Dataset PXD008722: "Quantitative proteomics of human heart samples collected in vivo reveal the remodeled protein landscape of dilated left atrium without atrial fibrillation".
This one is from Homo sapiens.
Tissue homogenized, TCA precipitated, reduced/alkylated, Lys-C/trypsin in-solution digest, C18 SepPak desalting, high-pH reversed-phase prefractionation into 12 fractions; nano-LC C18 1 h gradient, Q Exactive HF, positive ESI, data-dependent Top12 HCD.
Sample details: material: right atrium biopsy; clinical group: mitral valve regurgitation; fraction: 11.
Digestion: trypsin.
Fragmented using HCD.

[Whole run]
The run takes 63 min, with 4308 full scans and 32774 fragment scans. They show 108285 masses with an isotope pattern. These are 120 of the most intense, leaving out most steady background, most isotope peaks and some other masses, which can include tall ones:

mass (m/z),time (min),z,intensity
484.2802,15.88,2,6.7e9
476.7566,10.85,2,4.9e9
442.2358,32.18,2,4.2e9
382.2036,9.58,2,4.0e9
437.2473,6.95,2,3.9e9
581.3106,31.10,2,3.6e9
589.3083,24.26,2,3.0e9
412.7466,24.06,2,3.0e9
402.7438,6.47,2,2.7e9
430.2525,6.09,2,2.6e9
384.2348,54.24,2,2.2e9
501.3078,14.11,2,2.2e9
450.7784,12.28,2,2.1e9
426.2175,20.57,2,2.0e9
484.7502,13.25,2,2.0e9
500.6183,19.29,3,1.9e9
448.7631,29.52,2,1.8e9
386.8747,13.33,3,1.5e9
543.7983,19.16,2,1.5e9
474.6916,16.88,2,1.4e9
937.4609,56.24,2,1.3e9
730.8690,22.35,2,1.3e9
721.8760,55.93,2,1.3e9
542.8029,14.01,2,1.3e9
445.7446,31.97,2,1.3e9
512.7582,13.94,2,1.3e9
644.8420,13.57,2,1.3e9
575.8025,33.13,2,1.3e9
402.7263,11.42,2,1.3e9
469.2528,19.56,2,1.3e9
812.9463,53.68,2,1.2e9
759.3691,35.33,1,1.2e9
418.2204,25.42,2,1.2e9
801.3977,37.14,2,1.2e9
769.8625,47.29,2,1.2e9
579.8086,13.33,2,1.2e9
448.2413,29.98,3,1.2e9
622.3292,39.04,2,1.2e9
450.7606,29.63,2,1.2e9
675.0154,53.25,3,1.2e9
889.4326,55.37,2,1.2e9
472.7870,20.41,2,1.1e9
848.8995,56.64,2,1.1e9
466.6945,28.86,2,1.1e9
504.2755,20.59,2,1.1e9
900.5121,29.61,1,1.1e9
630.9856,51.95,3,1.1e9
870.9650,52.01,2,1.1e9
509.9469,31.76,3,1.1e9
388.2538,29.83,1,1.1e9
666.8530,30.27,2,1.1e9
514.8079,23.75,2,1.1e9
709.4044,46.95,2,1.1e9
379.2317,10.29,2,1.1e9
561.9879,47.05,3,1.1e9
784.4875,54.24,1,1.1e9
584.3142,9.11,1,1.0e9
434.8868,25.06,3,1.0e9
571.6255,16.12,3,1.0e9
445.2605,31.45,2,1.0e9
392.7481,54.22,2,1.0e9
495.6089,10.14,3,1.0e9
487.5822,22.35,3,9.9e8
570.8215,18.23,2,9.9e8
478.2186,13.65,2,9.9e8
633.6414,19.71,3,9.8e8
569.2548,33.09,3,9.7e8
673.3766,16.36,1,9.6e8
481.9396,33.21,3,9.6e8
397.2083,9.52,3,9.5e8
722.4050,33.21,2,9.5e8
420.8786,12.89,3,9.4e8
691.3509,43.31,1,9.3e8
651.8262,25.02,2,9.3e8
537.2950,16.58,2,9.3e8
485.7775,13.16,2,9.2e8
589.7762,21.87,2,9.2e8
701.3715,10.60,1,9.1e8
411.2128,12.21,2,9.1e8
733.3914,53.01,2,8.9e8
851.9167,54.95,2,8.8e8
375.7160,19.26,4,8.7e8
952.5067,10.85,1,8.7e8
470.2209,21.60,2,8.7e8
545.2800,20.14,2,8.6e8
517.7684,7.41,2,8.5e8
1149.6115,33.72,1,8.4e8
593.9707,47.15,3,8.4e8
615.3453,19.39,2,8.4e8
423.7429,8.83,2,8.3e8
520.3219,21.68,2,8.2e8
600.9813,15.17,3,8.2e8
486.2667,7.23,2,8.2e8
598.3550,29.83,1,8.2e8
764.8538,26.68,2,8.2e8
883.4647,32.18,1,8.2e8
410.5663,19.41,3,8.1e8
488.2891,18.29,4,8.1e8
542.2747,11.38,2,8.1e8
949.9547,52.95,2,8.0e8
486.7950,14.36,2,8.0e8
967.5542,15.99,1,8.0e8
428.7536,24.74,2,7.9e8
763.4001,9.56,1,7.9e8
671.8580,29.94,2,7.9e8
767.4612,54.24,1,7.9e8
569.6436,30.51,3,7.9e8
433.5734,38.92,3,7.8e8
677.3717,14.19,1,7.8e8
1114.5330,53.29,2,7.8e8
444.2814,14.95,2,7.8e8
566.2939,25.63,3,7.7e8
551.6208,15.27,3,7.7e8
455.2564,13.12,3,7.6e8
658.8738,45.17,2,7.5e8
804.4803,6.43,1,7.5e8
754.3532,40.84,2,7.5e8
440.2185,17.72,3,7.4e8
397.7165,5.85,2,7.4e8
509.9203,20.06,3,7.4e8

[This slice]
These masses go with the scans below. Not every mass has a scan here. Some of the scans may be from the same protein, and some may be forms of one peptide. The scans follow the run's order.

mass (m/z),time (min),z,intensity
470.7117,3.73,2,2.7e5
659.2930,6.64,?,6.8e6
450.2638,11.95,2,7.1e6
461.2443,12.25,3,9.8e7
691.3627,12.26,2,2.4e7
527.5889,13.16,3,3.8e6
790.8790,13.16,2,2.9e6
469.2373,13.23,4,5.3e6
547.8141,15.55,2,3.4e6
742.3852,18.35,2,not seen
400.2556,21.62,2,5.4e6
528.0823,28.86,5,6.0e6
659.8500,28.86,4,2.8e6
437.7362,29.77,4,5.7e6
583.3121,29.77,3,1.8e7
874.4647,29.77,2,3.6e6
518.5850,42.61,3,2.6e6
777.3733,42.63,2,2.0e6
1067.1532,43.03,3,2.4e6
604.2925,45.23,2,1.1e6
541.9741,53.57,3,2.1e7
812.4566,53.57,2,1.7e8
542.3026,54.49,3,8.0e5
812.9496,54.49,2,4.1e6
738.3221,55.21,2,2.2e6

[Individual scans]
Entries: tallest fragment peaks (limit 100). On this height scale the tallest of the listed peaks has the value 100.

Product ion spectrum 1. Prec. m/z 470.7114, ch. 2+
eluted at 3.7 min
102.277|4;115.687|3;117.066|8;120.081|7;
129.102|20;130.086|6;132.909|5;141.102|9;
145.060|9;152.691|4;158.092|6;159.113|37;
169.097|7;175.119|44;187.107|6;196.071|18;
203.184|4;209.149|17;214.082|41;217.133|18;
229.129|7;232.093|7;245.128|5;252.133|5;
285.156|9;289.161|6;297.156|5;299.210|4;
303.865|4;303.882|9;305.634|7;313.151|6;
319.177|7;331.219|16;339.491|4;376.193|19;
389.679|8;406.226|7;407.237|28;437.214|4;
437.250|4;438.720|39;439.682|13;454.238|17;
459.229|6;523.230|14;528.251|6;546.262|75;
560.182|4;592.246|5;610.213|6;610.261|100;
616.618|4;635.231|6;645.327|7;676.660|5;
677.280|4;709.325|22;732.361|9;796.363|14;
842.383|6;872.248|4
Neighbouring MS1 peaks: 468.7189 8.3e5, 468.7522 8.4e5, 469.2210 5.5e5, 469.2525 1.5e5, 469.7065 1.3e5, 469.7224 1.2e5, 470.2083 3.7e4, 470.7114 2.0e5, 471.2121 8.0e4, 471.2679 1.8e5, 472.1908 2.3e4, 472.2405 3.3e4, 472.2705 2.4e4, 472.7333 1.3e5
Assigned peaks: 175.12 [y(1) +R]; 289.16 [y(3) +GG]; 376.19 [y(4) +S]; 523.23 [y(5) +M[+15.9949]]; 610.26 [y(6) +S]; 305.63 [y(6)^2+]; 709.33 [y(7) +V]; 796.36 [y(8) +S]; 145.06 [b(2) +GS]; 232.09 [b(3) +S]; 158.09 [y(1)-NH3]; 459.23 [y(5)-CH4SO]; 546.26 [y(6)-CH4SO]; 592.25 [y(6)-H2O]; 645.33 [y(7)-CH4SO]; 732.36 [y(8)-CH4SO]; 389.68 [y(8)-H2O^2+]; 214.08 [b(3)-H2O]; 313.15 [b(4)-H2O]; 117.07 [a(2)]
Candidates:
1) GSSVSM[+15.9949]SGGR [99%]

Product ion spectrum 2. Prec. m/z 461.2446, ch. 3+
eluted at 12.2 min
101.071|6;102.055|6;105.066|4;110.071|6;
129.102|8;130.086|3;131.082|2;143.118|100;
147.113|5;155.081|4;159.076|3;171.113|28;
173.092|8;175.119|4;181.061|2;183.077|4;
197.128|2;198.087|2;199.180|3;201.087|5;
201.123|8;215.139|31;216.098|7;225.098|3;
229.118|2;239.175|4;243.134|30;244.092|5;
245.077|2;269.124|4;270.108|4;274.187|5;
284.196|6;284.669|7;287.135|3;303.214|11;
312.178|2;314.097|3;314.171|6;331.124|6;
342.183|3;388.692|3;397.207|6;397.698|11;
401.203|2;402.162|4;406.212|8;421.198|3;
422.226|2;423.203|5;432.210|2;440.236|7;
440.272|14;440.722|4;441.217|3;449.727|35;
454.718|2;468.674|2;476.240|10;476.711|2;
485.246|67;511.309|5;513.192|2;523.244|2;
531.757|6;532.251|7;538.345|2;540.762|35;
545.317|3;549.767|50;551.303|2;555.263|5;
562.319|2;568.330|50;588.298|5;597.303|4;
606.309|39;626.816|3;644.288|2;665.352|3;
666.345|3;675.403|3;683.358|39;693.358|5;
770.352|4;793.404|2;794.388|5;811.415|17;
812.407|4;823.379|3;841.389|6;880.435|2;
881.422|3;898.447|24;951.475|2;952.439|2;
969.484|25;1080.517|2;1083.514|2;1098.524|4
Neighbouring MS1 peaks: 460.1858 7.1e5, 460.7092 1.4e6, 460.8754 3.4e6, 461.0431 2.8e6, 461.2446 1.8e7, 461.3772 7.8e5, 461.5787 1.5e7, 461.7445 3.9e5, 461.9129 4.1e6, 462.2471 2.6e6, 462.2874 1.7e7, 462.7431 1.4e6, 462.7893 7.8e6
Assigned peaks: 147.11 [y(1) +K]; 303.21 [y(2) +R]; 440.27 [y(3) +H]; 511.31 [y(4) +A]; 568.33 [y(5) +G]; 284.67 [y(5)^2+]; 683.36 [y(6) +D]; 342.18 [y(6)^2+]; 811.42 [y(7) +Q]; 406.21 [y(7)^2+]; 898.45 [y(8) +S]; 449.73 [y(8)^2+]; 969.48 [y(9) +A]; 485.25 [y(9)^2+]; 1098.52 [y(10) +E]; 549.77 [y(10)^2+]; 606.31 [y(11)^2+ +L]; 171.11 [b(2) +GL]; 284.20 [b(3) +L]; 129.10 [y(1)-H2O]; 130.09 [y(1)-NH3]; 551.30 [y(5)-NH3]; 665.35 [y(6)-H2O]; 793.40 [y(7)-H2O]; 794.39 [y(7)-NH3]; 397.21 [y(7)-H2O^2+]; 397.70 [y(7)-NH3^2+]; 880.44 [y(8)-H2O]; 881.42 [y(8)-NH3]; 440.72 [y(8)-H2O^2+]; 441.22 [y(8)-NH3^2+]; 951.48 [y(9)-H2O]; 476.24 [y(9)-H2O^2+]; 1080.52 [y(10)-H2O]; 540.76 [y(10)-H2O^2+]; 597.30 [y(11)-H2O^2+]; 143.12 [a(2)]; 131.08 [int(AS-CO)]; 159.08 [int(AS)]; 173.09 [int(EA-CO)]; 183.08 [int(EA-H2O)]; 198.09 [int(SQ-H2O)]; 201.09 [int(EA)]; 215.14 [int(LE-CO)]; 216.10 [int(SQ)]; 243.13 [int(LE)]; 244.09 [int(QD)]; 269.12 [int(ASQ-H2O)]; 287.14 [int(ASQ)]; 314.17 [int(LEA)]; 331.12 [int(SQD)]; 401.20 [int(LEAS)]; 402.16 [int(ASQD)]; 422.23 [int(GAHR)]; 101.07 [imm. Q]; 102.06 [imm. E]; 110.07 [imm. H]
Candidates:
1) GLLEASQDGAHRK [99%]

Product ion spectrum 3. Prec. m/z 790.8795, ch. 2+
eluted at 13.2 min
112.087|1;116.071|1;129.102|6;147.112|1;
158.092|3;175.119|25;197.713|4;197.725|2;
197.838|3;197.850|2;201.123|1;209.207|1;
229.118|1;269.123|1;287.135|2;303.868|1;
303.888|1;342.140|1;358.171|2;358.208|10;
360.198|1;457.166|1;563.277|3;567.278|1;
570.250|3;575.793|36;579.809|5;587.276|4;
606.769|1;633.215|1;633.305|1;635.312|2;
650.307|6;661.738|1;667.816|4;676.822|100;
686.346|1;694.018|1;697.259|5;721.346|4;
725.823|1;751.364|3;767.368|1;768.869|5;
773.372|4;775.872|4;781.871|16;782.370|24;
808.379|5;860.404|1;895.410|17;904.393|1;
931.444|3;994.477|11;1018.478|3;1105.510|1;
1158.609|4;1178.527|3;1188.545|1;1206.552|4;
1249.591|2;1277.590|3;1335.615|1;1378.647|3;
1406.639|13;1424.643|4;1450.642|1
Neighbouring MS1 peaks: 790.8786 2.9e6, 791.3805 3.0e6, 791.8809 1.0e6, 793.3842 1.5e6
Assigned peaks: 175.12 [y(1) +R]; 563.28 [y(5)]; 650.31 [y(6) +S]; 721.35 [y(7) +A]; 808.38 [y(8) +S]; 895.41 [y(9) +S]; 994.48 [y(10) +V]; 575.79 [y(11)^2+ +R]; 633.31 [y(12)^2+ +D]; 676.82 [y(13)^2+ +S]; 229.12 [b(2) +LD]; 587.28 [b(5) +SDR]; 686.35 [b(6) +V]; 773.37 [b(7) +S]; 860.40 [b(8) +S]; 931.44 [b(9) +A]; 1018.48 [b(10) +S]; 1105.51 [b(11) +S]; 1206.55 [b(12) +T]; 1277.59 [b(13) +A]; 1406.64 [b(14) +E]; 158.09 [y(1)-NH3]; 287.14 [y(2)-NH3]; 358.17 [y(3)-NH3]; 567.28 [y(11)-NH3^2+]; 1335.62 [y(13)-NH3]; 667.82 [y(13)-H2O^2+]; 1450.64 [y(14)-NH3]; 725.82 [y(14)-NH3^2+]; 570.25 [b(5)-NH3]; 1188.55 [b(12)-H2O]; 201.12 [a(2)]; 1249.59 [a(13)]; 1378.65 [a(14)]; 781.87 [precursor-H2O^2+]; 782.37 [precursor-NH3^2+]; 112.09 [imm. R-NH3]
Candidates:
1) LDSDRVSSASSTAER [99%]

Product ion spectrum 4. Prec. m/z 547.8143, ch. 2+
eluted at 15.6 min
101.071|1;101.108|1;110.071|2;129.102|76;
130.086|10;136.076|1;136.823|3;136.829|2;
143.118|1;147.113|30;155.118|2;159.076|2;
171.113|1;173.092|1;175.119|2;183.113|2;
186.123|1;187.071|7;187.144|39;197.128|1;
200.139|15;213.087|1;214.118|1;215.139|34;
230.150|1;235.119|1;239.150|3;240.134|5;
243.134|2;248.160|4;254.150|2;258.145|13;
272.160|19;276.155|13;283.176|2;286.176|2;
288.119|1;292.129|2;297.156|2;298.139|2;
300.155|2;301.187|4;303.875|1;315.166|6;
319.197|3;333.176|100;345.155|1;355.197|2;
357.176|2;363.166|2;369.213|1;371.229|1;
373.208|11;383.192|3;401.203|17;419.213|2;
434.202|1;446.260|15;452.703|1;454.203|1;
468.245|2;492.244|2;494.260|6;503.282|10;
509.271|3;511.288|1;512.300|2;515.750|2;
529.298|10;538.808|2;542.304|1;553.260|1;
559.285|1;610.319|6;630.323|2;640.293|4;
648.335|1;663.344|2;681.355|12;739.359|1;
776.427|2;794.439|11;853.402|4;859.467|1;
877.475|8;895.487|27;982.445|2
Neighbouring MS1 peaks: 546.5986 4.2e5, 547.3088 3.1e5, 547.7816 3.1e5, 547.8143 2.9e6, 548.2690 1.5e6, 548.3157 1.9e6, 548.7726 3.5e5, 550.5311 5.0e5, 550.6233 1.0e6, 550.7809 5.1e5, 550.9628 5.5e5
Assigned peaks: 147.11 [y(1) +K]; 248.16 [y(2) +T]; 319.20 [y(3) +A]; 509.27 [y(4) +W[+3.9949]]; 610.32 [y(5) +T]; 681.36 [y(6) +A]; 794.44 [y(7) +L]; 895.49 [y(8) +T]; 512.30 [y(9)^2+ +K]; 200.14 [b(2) +AK]; 301.19 [b(3) +T]; 776.43 [b(7)]; 129.10 [y(1)-H2O]; 130.09 [y(1)-NH3]; 230.15 [y(2)-H2O]; 492.24 [y(4)-NH3]; 663.34 [y(6)-H2O]; 877.48 [y(8)-H2O]; 183.11 [b(2)-NH3]; 283.18 [b(3)-H2O]; 538.81 [precursor-H2O^2+]; 286.18 [int(TLA)]; 345.16 [int(ATW[+3.9949]-H2O)]; 363.17 [int(ATW[+3.9949])]; 434.20 [int(ATW[+3.9949]A)]; 101.11 [imm. K]
Candidates:
1) AKTLATW[+3.9949]ATK [90%]

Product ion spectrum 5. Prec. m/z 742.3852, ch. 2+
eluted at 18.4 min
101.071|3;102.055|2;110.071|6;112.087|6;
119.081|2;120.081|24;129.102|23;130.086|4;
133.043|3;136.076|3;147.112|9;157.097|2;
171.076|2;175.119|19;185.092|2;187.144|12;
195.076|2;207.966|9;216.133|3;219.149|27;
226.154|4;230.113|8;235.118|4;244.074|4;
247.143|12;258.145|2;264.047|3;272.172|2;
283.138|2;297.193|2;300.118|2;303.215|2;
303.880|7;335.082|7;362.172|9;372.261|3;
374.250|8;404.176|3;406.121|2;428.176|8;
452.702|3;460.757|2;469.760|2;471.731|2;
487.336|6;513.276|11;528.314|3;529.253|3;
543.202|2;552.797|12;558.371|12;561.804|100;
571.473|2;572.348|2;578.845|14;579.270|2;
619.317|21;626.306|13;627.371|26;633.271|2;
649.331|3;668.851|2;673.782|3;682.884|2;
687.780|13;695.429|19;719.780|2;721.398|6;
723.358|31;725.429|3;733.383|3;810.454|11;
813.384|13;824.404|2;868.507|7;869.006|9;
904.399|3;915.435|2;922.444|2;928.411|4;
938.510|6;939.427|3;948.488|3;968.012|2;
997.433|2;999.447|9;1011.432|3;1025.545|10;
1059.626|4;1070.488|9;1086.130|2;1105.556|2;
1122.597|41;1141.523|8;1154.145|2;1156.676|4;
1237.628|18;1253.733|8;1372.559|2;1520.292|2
Assigned peaks: 175.12 [y(1) +R]; 303.22 [y(2) +K]; 374.25 [y(3) +A]; 487.34 [y(4) +L]; 558.37 [y(5) +A]; 695.43 [y(6) +H]; 810.45 [y(7) +D]; 938.51 [y(8) +Q]; 469.76 [y(8)^2+]; 1025.55 [y(9) +S]; 513.28 [y(9)^2+]; 1122.60 [y(10) +P]; 561.80 [y(10)^2+]; 1237.63 [y(11) +D]; 619.32 [y(11)^2+]; 668.85 [y(12)^2+ +V]; 247.14 [b(2) +FV]; 362.17 [b(3) +D]; 997.43 [b(9)]; 460.76 [y(8)-H2O^2+]; 552.80 [y(10)-H2O^2+]; 219.15 [a(2)]; 733.38 [precursor-H2O^2+]; 157.10 [int(PS-CO)]; 185.09 [int(PS)]; 300.12 [int(DPS)]; 428.18 [int(DPSQ)]; 101.07 [imm. Q]; 110.07 [imm. H]; 112.09 [imm. R-NH3]; 120.08 [imm. F]
Candidates:
1) FVDPSQDHALAKR [99%]

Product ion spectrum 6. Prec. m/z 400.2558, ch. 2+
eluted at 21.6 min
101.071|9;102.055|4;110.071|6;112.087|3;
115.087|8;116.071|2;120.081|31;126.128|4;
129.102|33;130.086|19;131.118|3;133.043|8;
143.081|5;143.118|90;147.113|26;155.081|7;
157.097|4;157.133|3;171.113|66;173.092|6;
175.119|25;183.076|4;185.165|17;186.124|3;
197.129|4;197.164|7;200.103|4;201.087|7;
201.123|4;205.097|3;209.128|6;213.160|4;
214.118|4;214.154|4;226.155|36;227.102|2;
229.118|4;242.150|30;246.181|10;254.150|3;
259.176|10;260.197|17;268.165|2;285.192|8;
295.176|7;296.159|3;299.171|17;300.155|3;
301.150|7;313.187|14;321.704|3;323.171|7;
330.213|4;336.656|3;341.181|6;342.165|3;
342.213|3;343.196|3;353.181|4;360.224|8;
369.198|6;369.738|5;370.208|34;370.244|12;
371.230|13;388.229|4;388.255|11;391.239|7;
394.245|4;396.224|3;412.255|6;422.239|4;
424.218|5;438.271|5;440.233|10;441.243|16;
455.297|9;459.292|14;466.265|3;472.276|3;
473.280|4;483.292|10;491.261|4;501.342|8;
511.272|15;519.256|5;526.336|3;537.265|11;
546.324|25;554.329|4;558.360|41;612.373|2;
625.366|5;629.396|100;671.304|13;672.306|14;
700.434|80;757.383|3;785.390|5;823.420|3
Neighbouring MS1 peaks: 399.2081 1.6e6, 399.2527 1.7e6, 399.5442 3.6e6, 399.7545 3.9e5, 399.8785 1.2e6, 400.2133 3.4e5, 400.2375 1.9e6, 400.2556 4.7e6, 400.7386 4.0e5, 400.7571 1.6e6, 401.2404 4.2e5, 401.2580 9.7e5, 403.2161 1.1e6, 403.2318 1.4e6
Assigned peaks: 147.11 [y(1) +K]; 260.20 [y(2) +I]; 388.26 [y(3) +Q]; 501.34 [y(4) +L]; 558.36 [y(5) +G]; 629.40 [y(6) +A]; 700.43 [y(7) +A]; 171.11 [b(2) +VA]; 242.15 [b(3) +A]; 299.17 [b(4) +G]; 412.26 [b(5) +L]; 129.10 [y(1)-H2O]; 130.09 [y(1)-NH3]; 370.24 [y(3)-H2O]; 371.23 [y(3)-NH3]; 612.37 [y(6)-NH3]; 394.25 [b(5)-H2O]; 143.12 [a(2)]; 214.15 [a(3)]; 115.09 [int(AA-CO)]; 143.08 [int(AA)]; 200.10 [int(AAG)]; 313.19 [int(AAGL)]; 370.21 [int(AGLQ)]; 101.07 [imm. Q]
Candidates:
1) VAAGLQIK [99%]

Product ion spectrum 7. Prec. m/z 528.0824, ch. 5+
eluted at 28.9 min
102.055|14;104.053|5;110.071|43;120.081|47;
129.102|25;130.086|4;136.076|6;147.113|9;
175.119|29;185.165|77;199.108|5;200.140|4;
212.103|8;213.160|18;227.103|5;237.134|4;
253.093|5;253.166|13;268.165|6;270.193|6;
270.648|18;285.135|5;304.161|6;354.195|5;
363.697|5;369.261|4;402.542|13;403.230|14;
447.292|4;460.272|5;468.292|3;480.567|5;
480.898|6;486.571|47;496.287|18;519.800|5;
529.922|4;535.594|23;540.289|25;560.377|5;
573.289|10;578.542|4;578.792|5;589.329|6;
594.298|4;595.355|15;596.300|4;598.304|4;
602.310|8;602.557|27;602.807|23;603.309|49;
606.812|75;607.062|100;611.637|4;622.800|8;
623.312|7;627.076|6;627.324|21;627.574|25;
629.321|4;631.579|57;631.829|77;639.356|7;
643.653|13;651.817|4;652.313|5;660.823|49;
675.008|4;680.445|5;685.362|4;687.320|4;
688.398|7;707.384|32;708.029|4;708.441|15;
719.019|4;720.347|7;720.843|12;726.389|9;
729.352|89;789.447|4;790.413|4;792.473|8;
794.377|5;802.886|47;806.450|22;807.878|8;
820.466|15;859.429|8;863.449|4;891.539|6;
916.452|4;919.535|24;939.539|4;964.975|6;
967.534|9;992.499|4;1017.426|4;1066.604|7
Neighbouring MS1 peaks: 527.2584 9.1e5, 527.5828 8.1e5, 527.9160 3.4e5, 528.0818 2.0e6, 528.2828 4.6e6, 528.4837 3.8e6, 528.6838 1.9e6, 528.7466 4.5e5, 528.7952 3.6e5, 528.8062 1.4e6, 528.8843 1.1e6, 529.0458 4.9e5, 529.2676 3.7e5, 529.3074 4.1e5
Assigned peaks: 175.12 [y(1) +R]; 304.16 [y(2) +E]; 403.23 [y(3) +V]; 540.29 [y(4) +H]; 270.65 [y(4)^2+]; 639.36 [y(5) +V]; 726.39 [y(6) +S]; 363.70 [y(6)^2+]; 863.45 [y(7) +H]; 992.50 [y(8) +E]; 603.31 [y(10)^2+ +GR]; 402.54 [y(10)^3+]; 660.82 [y(11)^2+ +D]; 729.35 [y(12)^2+ +H]; 486.57 [y(12)^3+]; 802.89 [y(13)^2+ +F]; 535.59 [y(13)^3+]; 859.43 [y(14)^2+ +L]; 573.29 [y(14)^3+]; 916.45 [y(15)^2+ +N]; 964.98 [y(16)^2+ +P]; 643.65 [y(16)^3+]; 719.02 [y(18)^3+ +PE]; 213.16 [b(2) +IV]; 708.44 [b(6)]; 919.54 [b(8) +PN]; 460.27 [b(8)^2+]; 594.30 [y(10)-H2O^2+]; 651.82 [y(11)-H2O^2+]; 652.31 [y(11)-NH3^2+]; 720.35 [y(12)-H2O^2+]; 720.84 [y(12)-NH3^2+]; 794.38 [y(13)-NH3^2+]; 707.38 [b(12)-H2O^2+]; 185.17 [a(2)]; 680.45 [a(6)]; 891.54 [a(8)]; 199.11 [int(PE-CO)]; 212.10 [int(PN)]; 227.10 [int(PE)]; 237.13 [int(VH)]; 253.09 [int(HD)]; 270.19 [int(IR)]; 285.14 [int(FH)]; 369.26 [int(VIR)]; 496.29 [int(IRPE)]; 102.06 [imm. E]; 110.07 [imm. H]; 120.08 [imm. F]
Candidates:
1) IVIRPEPNLFHDGREHSVHVER [99%]

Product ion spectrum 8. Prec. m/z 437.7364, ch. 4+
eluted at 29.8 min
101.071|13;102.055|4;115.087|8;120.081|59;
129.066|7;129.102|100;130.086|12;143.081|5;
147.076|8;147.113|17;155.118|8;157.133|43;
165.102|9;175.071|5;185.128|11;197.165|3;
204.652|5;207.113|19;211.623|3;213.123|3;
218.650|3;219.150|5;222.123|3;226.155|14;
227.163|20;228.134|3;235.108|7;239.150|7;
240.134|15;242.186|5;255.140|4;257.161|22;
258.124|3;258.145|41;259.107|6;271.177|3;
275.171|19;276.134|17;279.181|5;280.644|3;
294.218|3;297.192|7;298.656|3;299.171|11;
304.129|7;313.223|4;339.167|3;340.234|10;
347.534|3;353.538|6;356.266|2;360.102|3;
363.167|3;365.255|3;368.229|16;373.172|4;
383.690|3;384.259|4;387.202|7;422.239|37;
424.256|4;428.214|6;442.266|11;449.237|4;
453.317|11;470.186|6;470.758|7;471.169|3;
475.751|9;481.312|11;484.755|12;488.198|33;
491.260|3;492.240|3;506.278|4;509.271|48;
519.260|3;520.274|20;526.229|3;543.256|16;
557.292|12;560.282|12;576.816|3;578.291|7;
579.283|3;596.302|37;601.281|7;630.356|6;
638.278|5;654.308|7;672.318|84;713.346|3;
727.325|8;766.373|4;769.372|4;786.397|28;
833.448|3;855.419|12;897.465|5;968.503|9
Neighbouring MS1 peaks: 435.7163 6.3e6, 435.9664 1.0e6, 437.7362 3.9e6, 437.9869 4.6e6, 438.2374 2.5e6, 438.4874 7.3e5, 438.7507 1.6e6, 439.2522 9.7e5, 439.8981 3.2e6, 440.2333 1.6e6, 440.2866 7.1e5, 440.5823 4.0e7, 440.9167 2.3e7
Assigned peaks: 147.11 [y(1) +K]; 275.17 [y(2) +Q]; 422.24 [y(3) +F]; 211.62 [y(3)^2+]; 509.27 [y(4) +S]; 255.14 [y(4)^2+]; 596.30 [y(5) +S]; 298.66 [y(5)^2+]; 185.13 [b(2) +AL]; 313.22 [b(3) +K]; 442.27 [b(4) +E]; 557.29 [b(5) +D]; 672.32 [b(6) +D]; 769.37 [b(7) +P]; 897.47 [b(8) +K]; 449.24 [b(8)^2+]; 968.50 [b(9) +A]; 484.76 [b(9)^2+]; 520.27 [b(10)^2+ +A]; 576.82 [b(11)^2+ +L]; 129.10 [y(1)-H2O]; 130.09 [y(1)-NH3]; 257.16 [y(2)-H2O]; 258.15 [y(2)-NH3]; 491.26 [y(4)-H2O]; 492.24 [y(4)-NH3]; 578.29 [y(5)-H2O]; 579.28 [y(5)-NH3]; 833.45 [y(8)-H2O]; 424.26 [b(4)-H2O]; 213.12 [b(4)-NH3^2+]; 654.31 [b(6)-H2O]; 475.75 [b(9)-H2O^2+]; 157.13 [a(2)]; 115.09 [int(AA-CO)]; 143.08 [int(AA)]; 147.08 [int(SS-CO)]; 175.07 [int(SS)]; 207.11 [int(SF-CO)]; 226.16 [int(PK)]; 235.11 [int(SF)]; 242.19 [int(LK)]; 271.18 [int(KAA)]; 276.13 [int(FQ)]; 297.19 [int(PKA)]; 360.10 [int(EDD)]; 363.17 [int(SFQ)]; 368.23 [int(PKAA)]; 373.17 [int(KED)]; 384.26 [int(KAAL)]; 481.31 [int(PKAAL)]; 488.20 [int(KEDD)]; 101.07 [imm. Q]; 102.06 [imm. E]; 120.08 [imm. F]
Candidates:
1) ALKEDDPKAALSSFQK [99%]

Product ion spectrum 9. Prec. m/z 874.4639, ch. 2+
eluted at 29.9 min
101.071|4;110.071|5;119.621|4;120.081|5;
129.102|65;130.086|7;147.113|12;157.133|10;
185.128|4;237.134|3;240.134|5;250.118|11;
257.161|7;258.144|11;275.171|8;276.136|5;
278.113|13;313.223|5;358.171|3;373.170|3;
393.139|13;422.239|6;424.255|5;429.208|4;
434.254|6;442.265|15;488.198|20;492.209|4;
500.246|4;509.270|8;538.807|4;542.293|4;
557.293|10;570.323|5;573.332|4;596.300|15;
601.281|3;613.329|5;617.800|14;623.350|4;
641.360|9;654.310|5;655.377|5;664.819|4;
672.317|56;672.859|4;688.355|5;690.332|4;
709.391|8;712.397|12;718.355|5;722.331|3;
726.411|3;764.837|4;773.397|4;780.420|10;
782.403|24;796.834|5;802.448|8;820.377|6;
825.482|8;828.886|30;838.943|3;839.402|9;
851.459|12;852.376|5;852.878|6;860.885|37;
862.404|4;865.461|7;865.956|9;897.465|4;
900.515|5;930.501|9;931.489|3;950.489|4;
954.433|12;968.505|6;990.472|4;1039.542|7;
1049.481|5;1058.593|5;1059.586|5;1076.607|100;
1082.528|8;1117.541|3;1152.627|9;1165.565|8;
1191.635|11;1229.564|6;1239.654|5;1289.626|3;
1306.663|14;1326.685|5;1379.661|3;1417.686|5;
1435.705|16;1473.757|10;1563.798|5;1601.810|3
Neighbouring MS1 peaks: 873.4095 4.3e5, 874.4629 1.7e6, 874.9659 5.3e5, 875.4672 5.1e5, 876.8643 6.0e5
The same neutral mass as scan 8, at another charge and at about the same time. The peaks in common include scan 8's b(6), b(8), b(9), y(1), y(2), y(3), y(4) and y(5).
Assigned peaks: 147.11 [y(1) +K]; 275.17 [y(2) +Q]; 422.24 [y(3) +F]; 509.27 [y(4) +S]; 596.30 [y(5) +S]; 709.39 [y(6) +L]; 780.42 [y(7) +A]; 851.46 [y(8) +A]; 1076.61 [y(10) +PK]; 538.81 [y(10)^2+]; 1191.64 [y(11) +D]; 1306.66 [y(12) +D]; 1435.71 [y(13) +E]; 718.36 [y(13)^2+]; 1563.80 [y(14) +K]; 782.40 [y(14)^2+]; 838.94 [y(15)^2+ +L]; 185.13 [b(2) +AL]; 313.22 [b(3) +K]; 442.27 [b(4) +E]; 557.29 [b(5) +D]; 672.32 [b(6) +D]; 897.47 [b(8) +PK]; 968.51 [b(9) +A]; 1039.54 [b(10) +A]; 1152.63 [b(11) +L]; 1239.65 [b(12) +S]; 1326.69 [b(13) +S]; 1473.76 [b(14) +F]; 1601.81 [b(15) +Q]; 129.10 [y(1)-H2O]; 130.09 [y(1)-NH3]; 257.16 [y(2)-H2O]; 258.14 [y(2)-NH3]; 1058.59 [y(10)-H2O]; 1059.59 [y(10)-NH3]; 1289.63 [y(12)-NH3]; 1417.69 [y(13)-H2O]; 773.40 [y(14)-H2O^2+]; 424.26 [b(4)-H2O]; 654.31 [b(6)-H2O]; 950.49 [b(9)-H2O]; 157.13 [a(2)]; 865.46 [precursor-H2O^2+]; 865.96 [precursor-NH3^2+]; 276.14 [int(FQ)]; 373.17 [int(KED)]; 488.20 [int(KEDD)]; 101.07 [imm. Q]; 120.08 [imm. F]
Candidates:
1) ALKEDDPKAALSSFQK [99%]

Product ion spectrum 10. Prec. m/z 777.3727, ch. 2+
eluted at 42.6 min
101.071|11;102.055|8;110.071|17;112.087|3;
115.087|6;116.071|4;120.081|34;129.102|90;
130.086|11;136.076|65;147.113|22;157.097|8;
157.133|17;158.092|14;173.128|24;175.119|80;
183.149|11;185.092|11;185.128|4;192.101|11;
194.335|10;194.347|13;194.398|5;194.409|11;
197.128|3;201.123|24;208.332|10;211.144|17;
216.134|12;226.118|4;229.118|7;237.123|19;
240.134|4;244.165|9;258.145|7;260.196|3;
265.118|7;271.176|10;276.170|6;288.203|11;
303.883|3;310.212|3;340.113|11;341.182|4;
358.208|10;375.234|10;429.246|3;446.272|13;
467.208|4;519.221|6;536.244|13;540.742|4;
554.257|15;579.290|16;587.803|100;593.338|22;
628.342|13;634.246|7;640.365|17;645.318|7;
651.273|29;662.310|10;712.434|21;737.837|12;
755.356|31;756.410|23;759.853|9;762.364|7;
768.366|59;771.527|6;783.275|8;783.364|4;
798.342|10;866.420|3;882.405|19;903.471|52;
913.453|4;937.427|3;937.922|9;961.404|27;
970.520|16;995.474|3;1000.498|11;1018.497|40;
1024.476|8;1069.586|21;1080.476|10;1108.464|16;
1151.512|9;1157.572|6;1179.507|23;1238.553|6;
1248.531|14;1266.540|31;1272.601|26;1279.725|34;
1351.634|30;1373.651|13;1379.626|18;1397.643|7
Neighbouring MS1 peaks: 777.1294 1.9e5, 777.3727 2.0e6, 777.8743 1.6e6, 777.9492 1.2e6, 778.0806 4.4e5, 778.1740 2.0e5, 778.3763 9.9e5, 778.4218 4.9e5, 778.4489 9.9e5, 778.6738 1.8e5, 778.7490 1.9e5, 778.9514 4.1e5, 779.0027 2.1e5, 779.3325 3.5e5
Assigned peaks: 175.12 [y(1) +R]; 288.20 [y(2) +I]; 375.23 [y(3) +S]; 446.27 [y(4) +A]; 593.34 [y(5) +F]; 756.41 [y(6) +Y]; 903.47 [y(7) +F]; 1018.50 [y(8) +D]; 587.80 [y(9)^2+ +R]; 645.32 [y(10)^2+ +D]; 265.12 [b(2) +YT]; 536.24 [b(4) +DR]; 651.27 [b(5) +D]; 798.34 [b(6) +F]; 961.40 [b(7) +Y]; 1108.46 [b(8) +F]; 1179.51 [b(9) +A]; 1266.54 [b(10) +S]; 1379.63 [b(11) +I]; 158.09 [y(1)-NH3]; 271.18 [y(2)-NH3]; 358.21 [y(3)-NH3]; 429.25 [y(4)-NH3]; 1157.57 [y(9)-NH3]; 579.29 [y(9)-NH3^2+]; 1272.60 [y(10)-NH3]; 1373.65 [y(11)-NH3]; 519.22 [b(4)-NH3]; 634.25 [b(5)-NH3]; 1248.53 [b(10)-H2O]; 237.12 [a(2)]; 1080.48 [a(8)]; 1151.51 [a(9)]; 1238.55 [a(10)]; 1351.63 [a(11)]; 768.37 [precursor-H2O^2+]; 173.13 [int(SI-CO)]; 201.12 [int(SI)]; 112.09 [imm. R-NH3]; 120.08 [imm. F]; 136.08 [imm. Y]
Candidates:
1) YTDRDFYFASIR [99%]

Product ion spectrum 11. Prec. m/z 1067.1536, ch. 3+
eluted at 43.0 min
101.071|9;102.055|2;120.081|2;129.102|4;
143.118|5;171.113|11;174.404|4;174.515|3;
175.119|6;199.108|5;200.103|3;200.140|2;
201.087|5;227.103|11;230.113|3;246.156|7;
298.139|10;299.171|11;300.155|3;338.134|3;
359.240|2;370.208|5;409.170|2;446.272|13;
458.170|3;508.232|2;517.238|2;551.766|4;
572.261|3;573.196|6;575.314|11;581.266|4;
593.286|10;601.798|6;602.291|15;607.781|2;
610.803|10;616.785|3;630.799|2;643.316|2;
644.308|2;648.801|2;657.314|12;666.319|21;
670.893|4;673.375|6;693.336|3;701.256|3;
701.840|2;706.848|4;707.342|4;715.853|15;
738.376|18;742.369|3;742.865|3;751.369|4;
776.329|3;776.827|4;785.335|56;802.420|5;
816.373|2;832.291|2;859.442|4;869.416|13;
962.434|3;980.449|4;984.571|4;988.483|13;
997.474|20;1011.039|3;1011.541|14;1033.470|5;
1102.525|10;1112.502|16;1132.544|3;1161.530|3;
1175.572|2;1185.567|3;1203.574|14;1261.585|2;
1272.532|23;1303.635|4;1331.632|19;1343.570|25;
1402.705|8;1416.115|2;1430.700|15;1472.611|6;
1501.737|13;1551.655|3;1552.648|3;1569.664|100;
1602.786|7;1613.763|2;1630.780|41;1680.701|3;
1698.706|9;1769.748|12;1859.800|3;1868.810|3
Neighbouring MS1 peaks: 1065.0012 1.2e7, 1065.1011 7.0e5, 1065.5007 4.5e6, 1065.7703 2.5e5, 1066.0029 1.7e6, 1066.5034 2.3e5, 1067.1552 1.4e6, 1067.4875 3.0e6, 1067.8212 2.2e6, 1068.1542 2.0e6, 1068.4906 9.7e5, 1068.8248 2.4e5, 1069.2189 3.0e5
Assigned peaks: 175.12 [y(1) +R]; 246.16 [y(2) +A]; 359.24 [y(3) +L]; 446.27 [y(4) +S]; 575.31 [y(5) +E]; 738.38 [y(6) +Y]; 869.42 [y(7) +M]; 997.47 [y(8) +Q]; 1112.50 [y(9) +D]; 1272.53 [y(10) +C[+57.0215]]; 1343.57 [y(11) +A]; 1472.61 [y(12) +E]; 1569.66 [y(13) +P]; 785.34 [y(13)^2+]; 1698.71 [y(14) +E]; 1769.75 [y(15) +A]; 1868.81 [y(16) +V]; 171.11 [b(2) +VA]; 299.17 [b(3) +Q]; 370.21 [b(4) +A]; 673.38 [b(6) +FR]; 802.42 [b(7) +E]; 859.44 [b(8) +G]; 988.48 [b(9) +E]; 1102.53 [b(10) +N]; 551.77 [b(10)^2+]; 1203.57 [b(11) +T]; 602.29 [b(11)^2+]; 1331.63 [b(12) +Q]; 666.32 [b(12)^2+]; 1430.70 [b(13) +V]; 715.85 [b(13)^2+]; 1501.74 [b(14) +A]; 751.37 [b(14)^2+]; 1630.78 [b(15) +E]; 980.45 [y(8)-NH3]; 1551.66 [y(13)-H2O]; 1552.65 [y(13)-NH3]; 776.33 [y(13)-H2O^2+]; 776.83 [y(13)-NH3^2+]; 1680.70 [y(14)-H2O]; 1185.57 [b(11)-H2O]; 593.29 [b(11)-H2O^2+]; 657.31 [b(12)-H2O^2+]; 706.85 [b(13)-H2O^2+]; 707.34 [b(13)-NH3^2+]; 742.37 [b(14)-H2O^2+]; 742.87 [b(14)-NH3^2+]; 1613.76 [b(15)-NH3]; 143.12 [a(2)]; 1175.57 [a(11)]; 1303.64 [a(12)]; 1402.71 [a(13)]; 1602.79 [a(15)]; 199.11 [int(EP-CO)]; 200.10 [int(AQ)]; 201.09 [int(AE)]; 227.10 [int(EP)]; 230.11 [int(TQ)]; 298.14 [int(AEP)]; 300.16 [int(VAE)]; 458.17 [int(PEAC[+57.0215])]; 573.20 [int(PEAC[+57.0215]D)]; 701.26 [int(PEAC[+57.0215]DQ)]; 101.07 [imm. Q]; 102.06 [imm. E]; 120.08 [imm. F]
Candidates:
1) VAQAFREGENTQVAEPEAC[+57.0215]DQMYESLAR [99%]

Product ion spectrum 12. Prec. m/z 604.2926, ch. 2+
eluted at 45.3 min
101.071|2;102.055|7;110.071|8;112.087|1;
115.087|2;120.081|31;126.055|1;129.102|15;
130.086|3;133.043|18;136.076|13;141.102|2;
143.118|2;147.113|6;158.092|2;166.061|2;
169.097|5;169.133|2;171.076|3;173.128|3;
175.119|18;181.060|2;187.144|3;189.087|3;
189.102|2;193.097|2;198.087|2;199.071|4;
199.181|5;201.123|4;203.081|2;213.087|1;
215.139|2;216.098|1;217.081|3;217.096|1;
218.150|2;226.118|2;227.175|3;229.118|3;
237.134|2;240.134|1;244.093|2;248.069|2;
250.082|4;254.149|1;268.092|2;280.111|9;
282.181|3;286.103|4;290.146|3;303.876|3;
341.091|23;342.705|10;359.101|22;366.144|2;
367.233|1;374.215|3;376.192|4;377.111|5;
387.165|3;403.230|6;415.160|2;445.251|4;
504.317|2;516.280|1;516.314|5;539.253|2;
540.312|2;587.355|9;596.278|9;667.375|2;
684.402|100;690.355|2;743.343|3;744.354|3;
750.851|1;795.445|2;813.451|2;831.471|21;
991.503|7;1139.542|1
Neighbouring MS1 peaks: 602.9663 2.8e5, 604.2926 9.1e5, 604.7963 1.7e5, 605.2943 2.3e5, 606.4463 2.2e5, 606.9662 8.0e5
Assigned peaks: 175.12 [y(1) +R]; 290.15 [y(2) +D]; 403.23 [y(3) +L]; 516.31 [y(4) +L]; 587.36 [y(5) +A]; 684.40 [y(6) +P]; 342.71 [y(6)^2+]; 831.47 [y(7) +F]; 991.50 [y(8) +C[+57.0215]]; 217.08 [b(2) +ES]; 377.11 [b(3) +C[+57.0215]]; 158.09 [y(1)-NH3]; 667.38 [y(6)-NH3]; 199.07 [b(2)-H2O]; 359.10 [b(3)-H2O]; 102.06 [a(1)]; 189.09 [a(2)]; 141.10 [int(PA-CO)]; 169.10 [int(PA)]; 199.18 [int(LL-CO)]; 201.12 [int(LD-CO)]; 227.18 [int(LL)]; 229.12 [int(LD)]; 248.07 [int(SC[+57.0215])]; 282.18 [int(PAL)]; 112.09 [imm. R-NH3]; 120.08 [imm. F]; 133.04 [imm. C(cam)]
Candidates:
1) ESC[+57.0215]FPALLDR [99%]

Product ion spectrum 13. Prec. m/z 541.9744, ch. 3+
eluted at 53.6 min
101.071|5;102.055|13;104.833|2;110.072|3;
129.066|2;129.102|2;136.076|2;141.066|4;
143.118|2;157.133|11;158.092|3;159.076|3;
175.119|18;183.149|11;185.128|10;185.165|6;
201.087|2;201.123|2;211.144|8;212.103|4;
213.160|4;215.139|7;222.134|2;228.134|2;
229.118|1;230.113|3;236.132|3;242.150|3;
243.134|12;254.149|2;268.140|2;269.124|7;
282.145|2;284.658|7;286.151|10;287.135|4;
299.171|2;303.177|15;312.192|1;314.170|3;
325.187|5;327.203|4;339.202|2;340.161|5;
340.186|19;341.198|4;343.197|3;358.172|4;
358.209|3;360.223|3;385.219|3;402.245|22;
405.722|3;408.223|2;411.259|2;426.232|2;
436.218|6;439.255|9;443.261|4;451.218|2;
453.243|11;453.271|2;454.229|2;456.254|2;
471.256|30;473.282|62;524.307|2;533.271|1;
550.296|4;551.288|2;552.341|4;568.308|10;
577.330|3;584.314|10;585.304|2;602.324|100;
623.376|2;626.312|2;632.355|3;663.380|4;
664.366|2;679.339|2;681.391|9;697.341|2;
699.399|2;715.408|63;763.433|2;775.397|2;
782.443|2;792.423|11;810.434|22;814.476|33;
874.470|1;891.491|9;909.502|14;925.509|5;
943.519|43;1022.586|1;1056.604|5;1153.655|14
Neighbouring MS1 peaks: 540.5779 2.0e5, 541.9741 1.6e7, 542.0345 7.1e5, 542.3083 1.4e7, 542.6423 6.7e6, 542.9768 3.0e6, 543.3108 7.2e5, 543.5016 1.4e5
Assigned peaks: 175.12 [y(1) +R]; 303.18 [y(2) +Q]; 402.25 [y(3) +V]; 473.28 [y(4) +A]; 602.32 [y(5) +E]; 715.41 [y(6) +L]; 358.21 [y(6)^2+]; 814.48 [y(7) +V]; 943.52 [y(8) +E]; 1056.60 [y(9) +L]; 1153.66 [y(10) +P]; 577.33 [y(10)^2+]; 185.13 [b(2) +LA]; 242.15 [b(3) +G]; 343.20 [b(4) +T]; 471.26 [b(5) +Q]; 568.31 [b(6) +P]; 681.39 [b(7) +L]; 810.43 [b(8) +E]; 909.50 [b(9) +V]; 1022.59 [b(10) +L]; 158.09 [y(1)-NH3]; 286.15 [y(2)-NH3]; 385.22 [y(3)-NH3]; 456.25 [y(4)-NH3]; 584.31 [y(5)-H2O]; 585.30 [y(5)-NH3]; 925.51 [y(8)-H2O]; 632.36 [y(11)-H2O^2+]; 325.19 [b(4)-H2O]; 453.24 [b(5)-H2O]; 454.23 [b(5)-NH3]; 550.30 [b(6)-H2O]; 663.38 [b(7)-H2O]; 664.37 [b(7)-NH3]; 792.42 [b(8)-H2O]; 891.49 [b(9)-H2O]; 157.13 [a(2)]; 443.26 [a(5)]; 782.44 [a(8)]; 129.07 [int(AG)]; 141.07 [int(GT-H2O)]; 159.08 [int(GT)]; 183.15 [int(PL-CO)]; 185.17 [int(VL-CO)]; 201.09 [int(EA)]; 201.12 [int(EV-CO)]; 211.14 [int(PL)]; 212.10 [int(TQ-H2O)]; 213.16 [int(VL)]; 215.14 [int(LE-CO)]; 228.13 [int(VQ)]; 229.12 [int(EV)]; 230.11 [int(TQ)]; 243.13 [int(LE)]; 269.12 [int(GTQ-H2O)]; 287.14 [int(GTQ)]; 299.17 [int(AVQ)]; 314.17 [int(LEA)]; 339.20 [int(QPL)]; 340.19 [int(PLE)]; 358.17 [int(AGTQ)]; 439.26 [int(PLEV)]; 552.34 [int(PLEVL)]; 101.07 [imm. Q]; 102.06 [imm. E]
Candidates:
1) LAGTQPLEVLEAVQR [99%]

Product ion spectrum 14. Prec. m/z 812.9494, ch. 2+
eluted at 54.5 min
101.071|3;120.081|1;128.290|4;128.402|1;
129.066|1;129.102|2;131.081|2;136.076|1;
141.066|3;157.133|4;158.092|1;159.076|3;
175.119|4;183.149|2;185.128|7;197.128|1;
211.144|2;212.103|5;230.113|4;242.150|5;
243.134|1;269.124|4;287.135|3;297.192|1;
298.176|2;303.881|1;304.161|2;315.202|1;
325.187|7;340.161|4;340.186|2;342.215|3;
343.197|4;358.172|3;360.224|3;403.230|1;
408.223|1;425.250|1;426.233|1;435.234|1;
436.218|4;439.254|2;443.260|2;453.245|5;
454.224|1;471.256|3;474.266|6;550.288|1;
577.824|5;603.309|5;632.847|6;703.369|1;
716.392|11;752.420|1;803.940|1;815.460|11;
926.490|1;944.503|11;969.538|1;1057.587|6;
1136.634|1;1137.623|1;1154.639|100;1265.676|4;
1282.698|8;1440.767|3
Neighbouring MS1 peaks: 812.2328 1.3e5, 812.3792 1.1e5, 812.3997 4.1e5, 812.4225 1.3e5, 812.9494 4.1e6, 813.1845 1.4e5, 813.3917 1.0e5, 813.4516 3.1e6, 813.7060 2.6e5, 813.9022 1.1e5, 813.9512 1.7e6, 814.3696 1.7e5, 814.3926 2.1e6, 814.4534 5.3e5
Against scan 13, the neutral mass is about 0.98 Da heavier. Recurring here: scan 13's b(2), b(3), b(4), b(5) and y(1). Shifted by that mass: that scan's y(2) to 304.16, y(3) to 403.23, y(4) to 474.27, y(5) to 603.31, y(6) to 716.39.
Assigned peaks: 175.12 [y(1) +R]; 304.16 [y(2) +Q[+0.9840]]; 403.23 [y(3) +V]; 474.27 [y(4) +A]; 603.31 [y(5) +E]; 716.39 [y(6) +L]; 815.46 [y(7) +V]; 944.50 [y(8) +E]; 1057.59 [y(9) +L]; 1154.64 [y(10) +P]; 577.82 [y(10)^2+]; 1282.70 [y(11) +Q]; 1440.77 [y(13) +GT]; 185.13 [b(2) +LA]; 242.15 [b(3) +G]; 343.20 [b(4) +T]; 471.26 [b(5) +Q]; 158.09 [y(1)-NH3]; 287.14 [y(2)-NH3]; 926.49 [y(8)-H2O]; 1136.63 [y(10)-H2O]; 1137.62 [y(10)-NH3]; 1265.68 [y(11)-NH3]; 632.85 [y(11)-H2O^2+]; 325.19 [b(4)-H2O]; 453.25 [b(5)-H2O]; 157.13 [a(2)]; 315.20 [a(4)]; 443.26 [a(5)]; 803.94 [precursor-H2O^2+]; 129.07 [int(AG)]; 131.08 [int(GT-CO)]; 141.07 [int(GT-H2O)]; 159.08 [int(GT)]; 183.15 [int(PL-CO)]; 211.14 [int(PL)]; 212.10 [int(TQ-H2O)]; 230.11 [int(TQ)]; 243.13 [int(LE)]; 340.19 [int(PLE)]; 358.17 [int(AGTQ)]; 439.25 [int(PLEV)]; 101.07 [imm. Q]
Candidates:
1) LAGTQPLEVLEAVQ[+0.9840]R [99%]

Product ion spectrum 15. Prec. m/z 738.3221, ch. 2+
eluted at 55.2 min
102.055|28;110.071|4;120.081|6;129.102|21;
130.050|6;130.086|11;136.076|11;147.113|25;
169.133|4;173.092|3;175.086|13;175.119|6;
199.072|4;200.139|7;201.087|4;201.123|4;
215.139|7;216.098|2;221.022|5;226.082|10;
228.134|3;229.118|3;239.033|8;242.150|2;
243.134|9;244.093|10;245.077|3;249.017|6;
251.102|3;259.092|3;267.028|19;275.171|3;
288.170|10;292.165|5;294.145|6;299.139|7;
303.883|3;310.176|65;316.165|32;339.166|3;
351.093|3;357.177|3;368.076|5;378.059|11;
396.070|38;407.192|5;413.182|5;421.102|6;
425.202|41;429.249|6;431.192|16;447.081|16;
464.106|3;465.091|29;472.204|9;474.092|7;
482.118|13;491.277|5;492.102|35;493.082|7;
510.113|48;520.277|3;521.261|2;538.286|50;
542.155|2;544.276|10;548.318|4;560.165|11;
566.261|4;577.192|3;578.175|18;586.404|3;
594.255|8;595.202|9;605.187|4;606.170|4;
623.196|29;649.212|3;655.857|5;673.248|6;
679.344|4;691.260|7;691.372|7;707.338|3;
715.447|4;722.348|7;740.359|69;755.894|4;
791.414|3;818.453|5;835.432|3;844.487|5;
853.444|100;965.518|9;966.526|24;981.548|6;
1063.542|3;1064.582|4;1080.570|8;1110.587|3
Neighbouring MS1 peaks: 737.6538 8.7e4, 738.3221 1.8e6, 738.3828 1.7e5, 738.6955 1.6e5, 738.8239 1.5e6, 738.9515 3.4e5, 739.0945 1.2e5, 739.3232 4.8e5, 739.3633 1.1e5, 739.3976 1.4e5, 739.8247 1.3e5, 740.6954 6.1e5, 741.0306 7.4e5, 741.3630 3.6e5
Assigned peaks: nothing assigned
Candidates: unknown

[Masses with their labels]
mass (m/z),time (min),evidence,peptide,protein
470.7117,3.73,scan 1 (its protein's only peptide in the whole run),GSSVSM[+15.9949]SGGR,TRIM63 (rests on one peptide)
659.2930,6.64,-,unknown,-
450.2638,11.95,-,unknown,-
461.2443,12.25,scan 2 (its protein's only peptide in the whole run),GLLEASQDGAHRK,HHATL (rests on one peptide)
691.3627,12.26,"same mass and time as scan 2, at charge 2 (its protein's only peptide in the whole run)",GLLEASQDGAHRK,HHATL (rests on one peptide)
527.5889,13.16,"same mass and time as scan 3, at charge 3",LDSDRVSSASSTAER,AFDN
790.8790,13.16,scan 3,LDSDRVSSASSTAER,AFDN
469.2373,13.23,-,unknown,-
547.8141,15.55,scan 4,AKTLATW[+3.9949]ATK,KPNB1
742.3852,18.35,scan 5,FVDPSQDHALAKR,AFDN
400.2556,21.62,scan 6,VAAGLQIK,KPNB1
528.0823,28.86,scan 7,IVIRPEPNLFHDGREHSVHVER,LAMA2
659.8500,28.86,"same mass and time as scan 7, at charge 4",IVIRPEPNLFHDGREHSVHVER,LAMA2
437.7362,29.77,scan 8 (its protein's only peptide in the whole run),ALKEDDPKAALSSFQK,COPS2 (rests on one peptide)
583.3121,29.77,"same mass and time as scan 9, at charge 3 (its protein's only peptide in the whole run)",ALKEDDPKAALSSFQK,COPS2 (rests on one peptide)
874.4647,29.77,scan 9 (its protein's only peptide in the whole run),ALKEDDPKAALSSFQK,COPS2 (rests on one peptide)
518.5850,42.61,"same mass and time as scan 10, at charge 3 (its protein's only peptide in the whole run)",YTDRDFYFASIR,MIEF1 (rests on one peptide)
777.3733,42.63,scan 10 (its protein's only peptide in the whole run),YTDRDFYFASIR,MIEF1 (rests on one peptide)
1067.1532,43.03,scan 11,VAQAFREGENTQVAEPEAC[+57.0215]DQMYESLAR,UQCC2
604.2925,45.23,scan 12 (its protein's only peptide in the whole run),ESC[+57.0215]FPALLDR,ALPK3 (rests on one peptide)
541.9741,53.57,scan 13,LAGTQPLEVLEAVQR,UBA1
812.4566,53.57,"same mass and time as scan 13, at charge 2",LAGTQPLEVLEAVQR,UBA1
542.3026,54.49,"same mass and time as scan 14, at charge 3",LAGTQPLEVLEAVQ[+0.9840]R,UBA1
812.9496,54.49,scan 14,LAGTQPLEVLEAVQ[+0.9840]R,UBA1
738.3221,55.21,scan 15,unknown,-

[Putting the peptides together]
- Scans 3 and 5: 2 peptides of Afadin (AFDN, P55196). These scans cover residues 499-511 and 555-569 of its 1824 residues.
- Scans 4 and 6: 2 peptides of Importin subunit beta-1 (KPNB1, Q14974). These scans cover residues 55-62 and 858-867 of its 876 residues.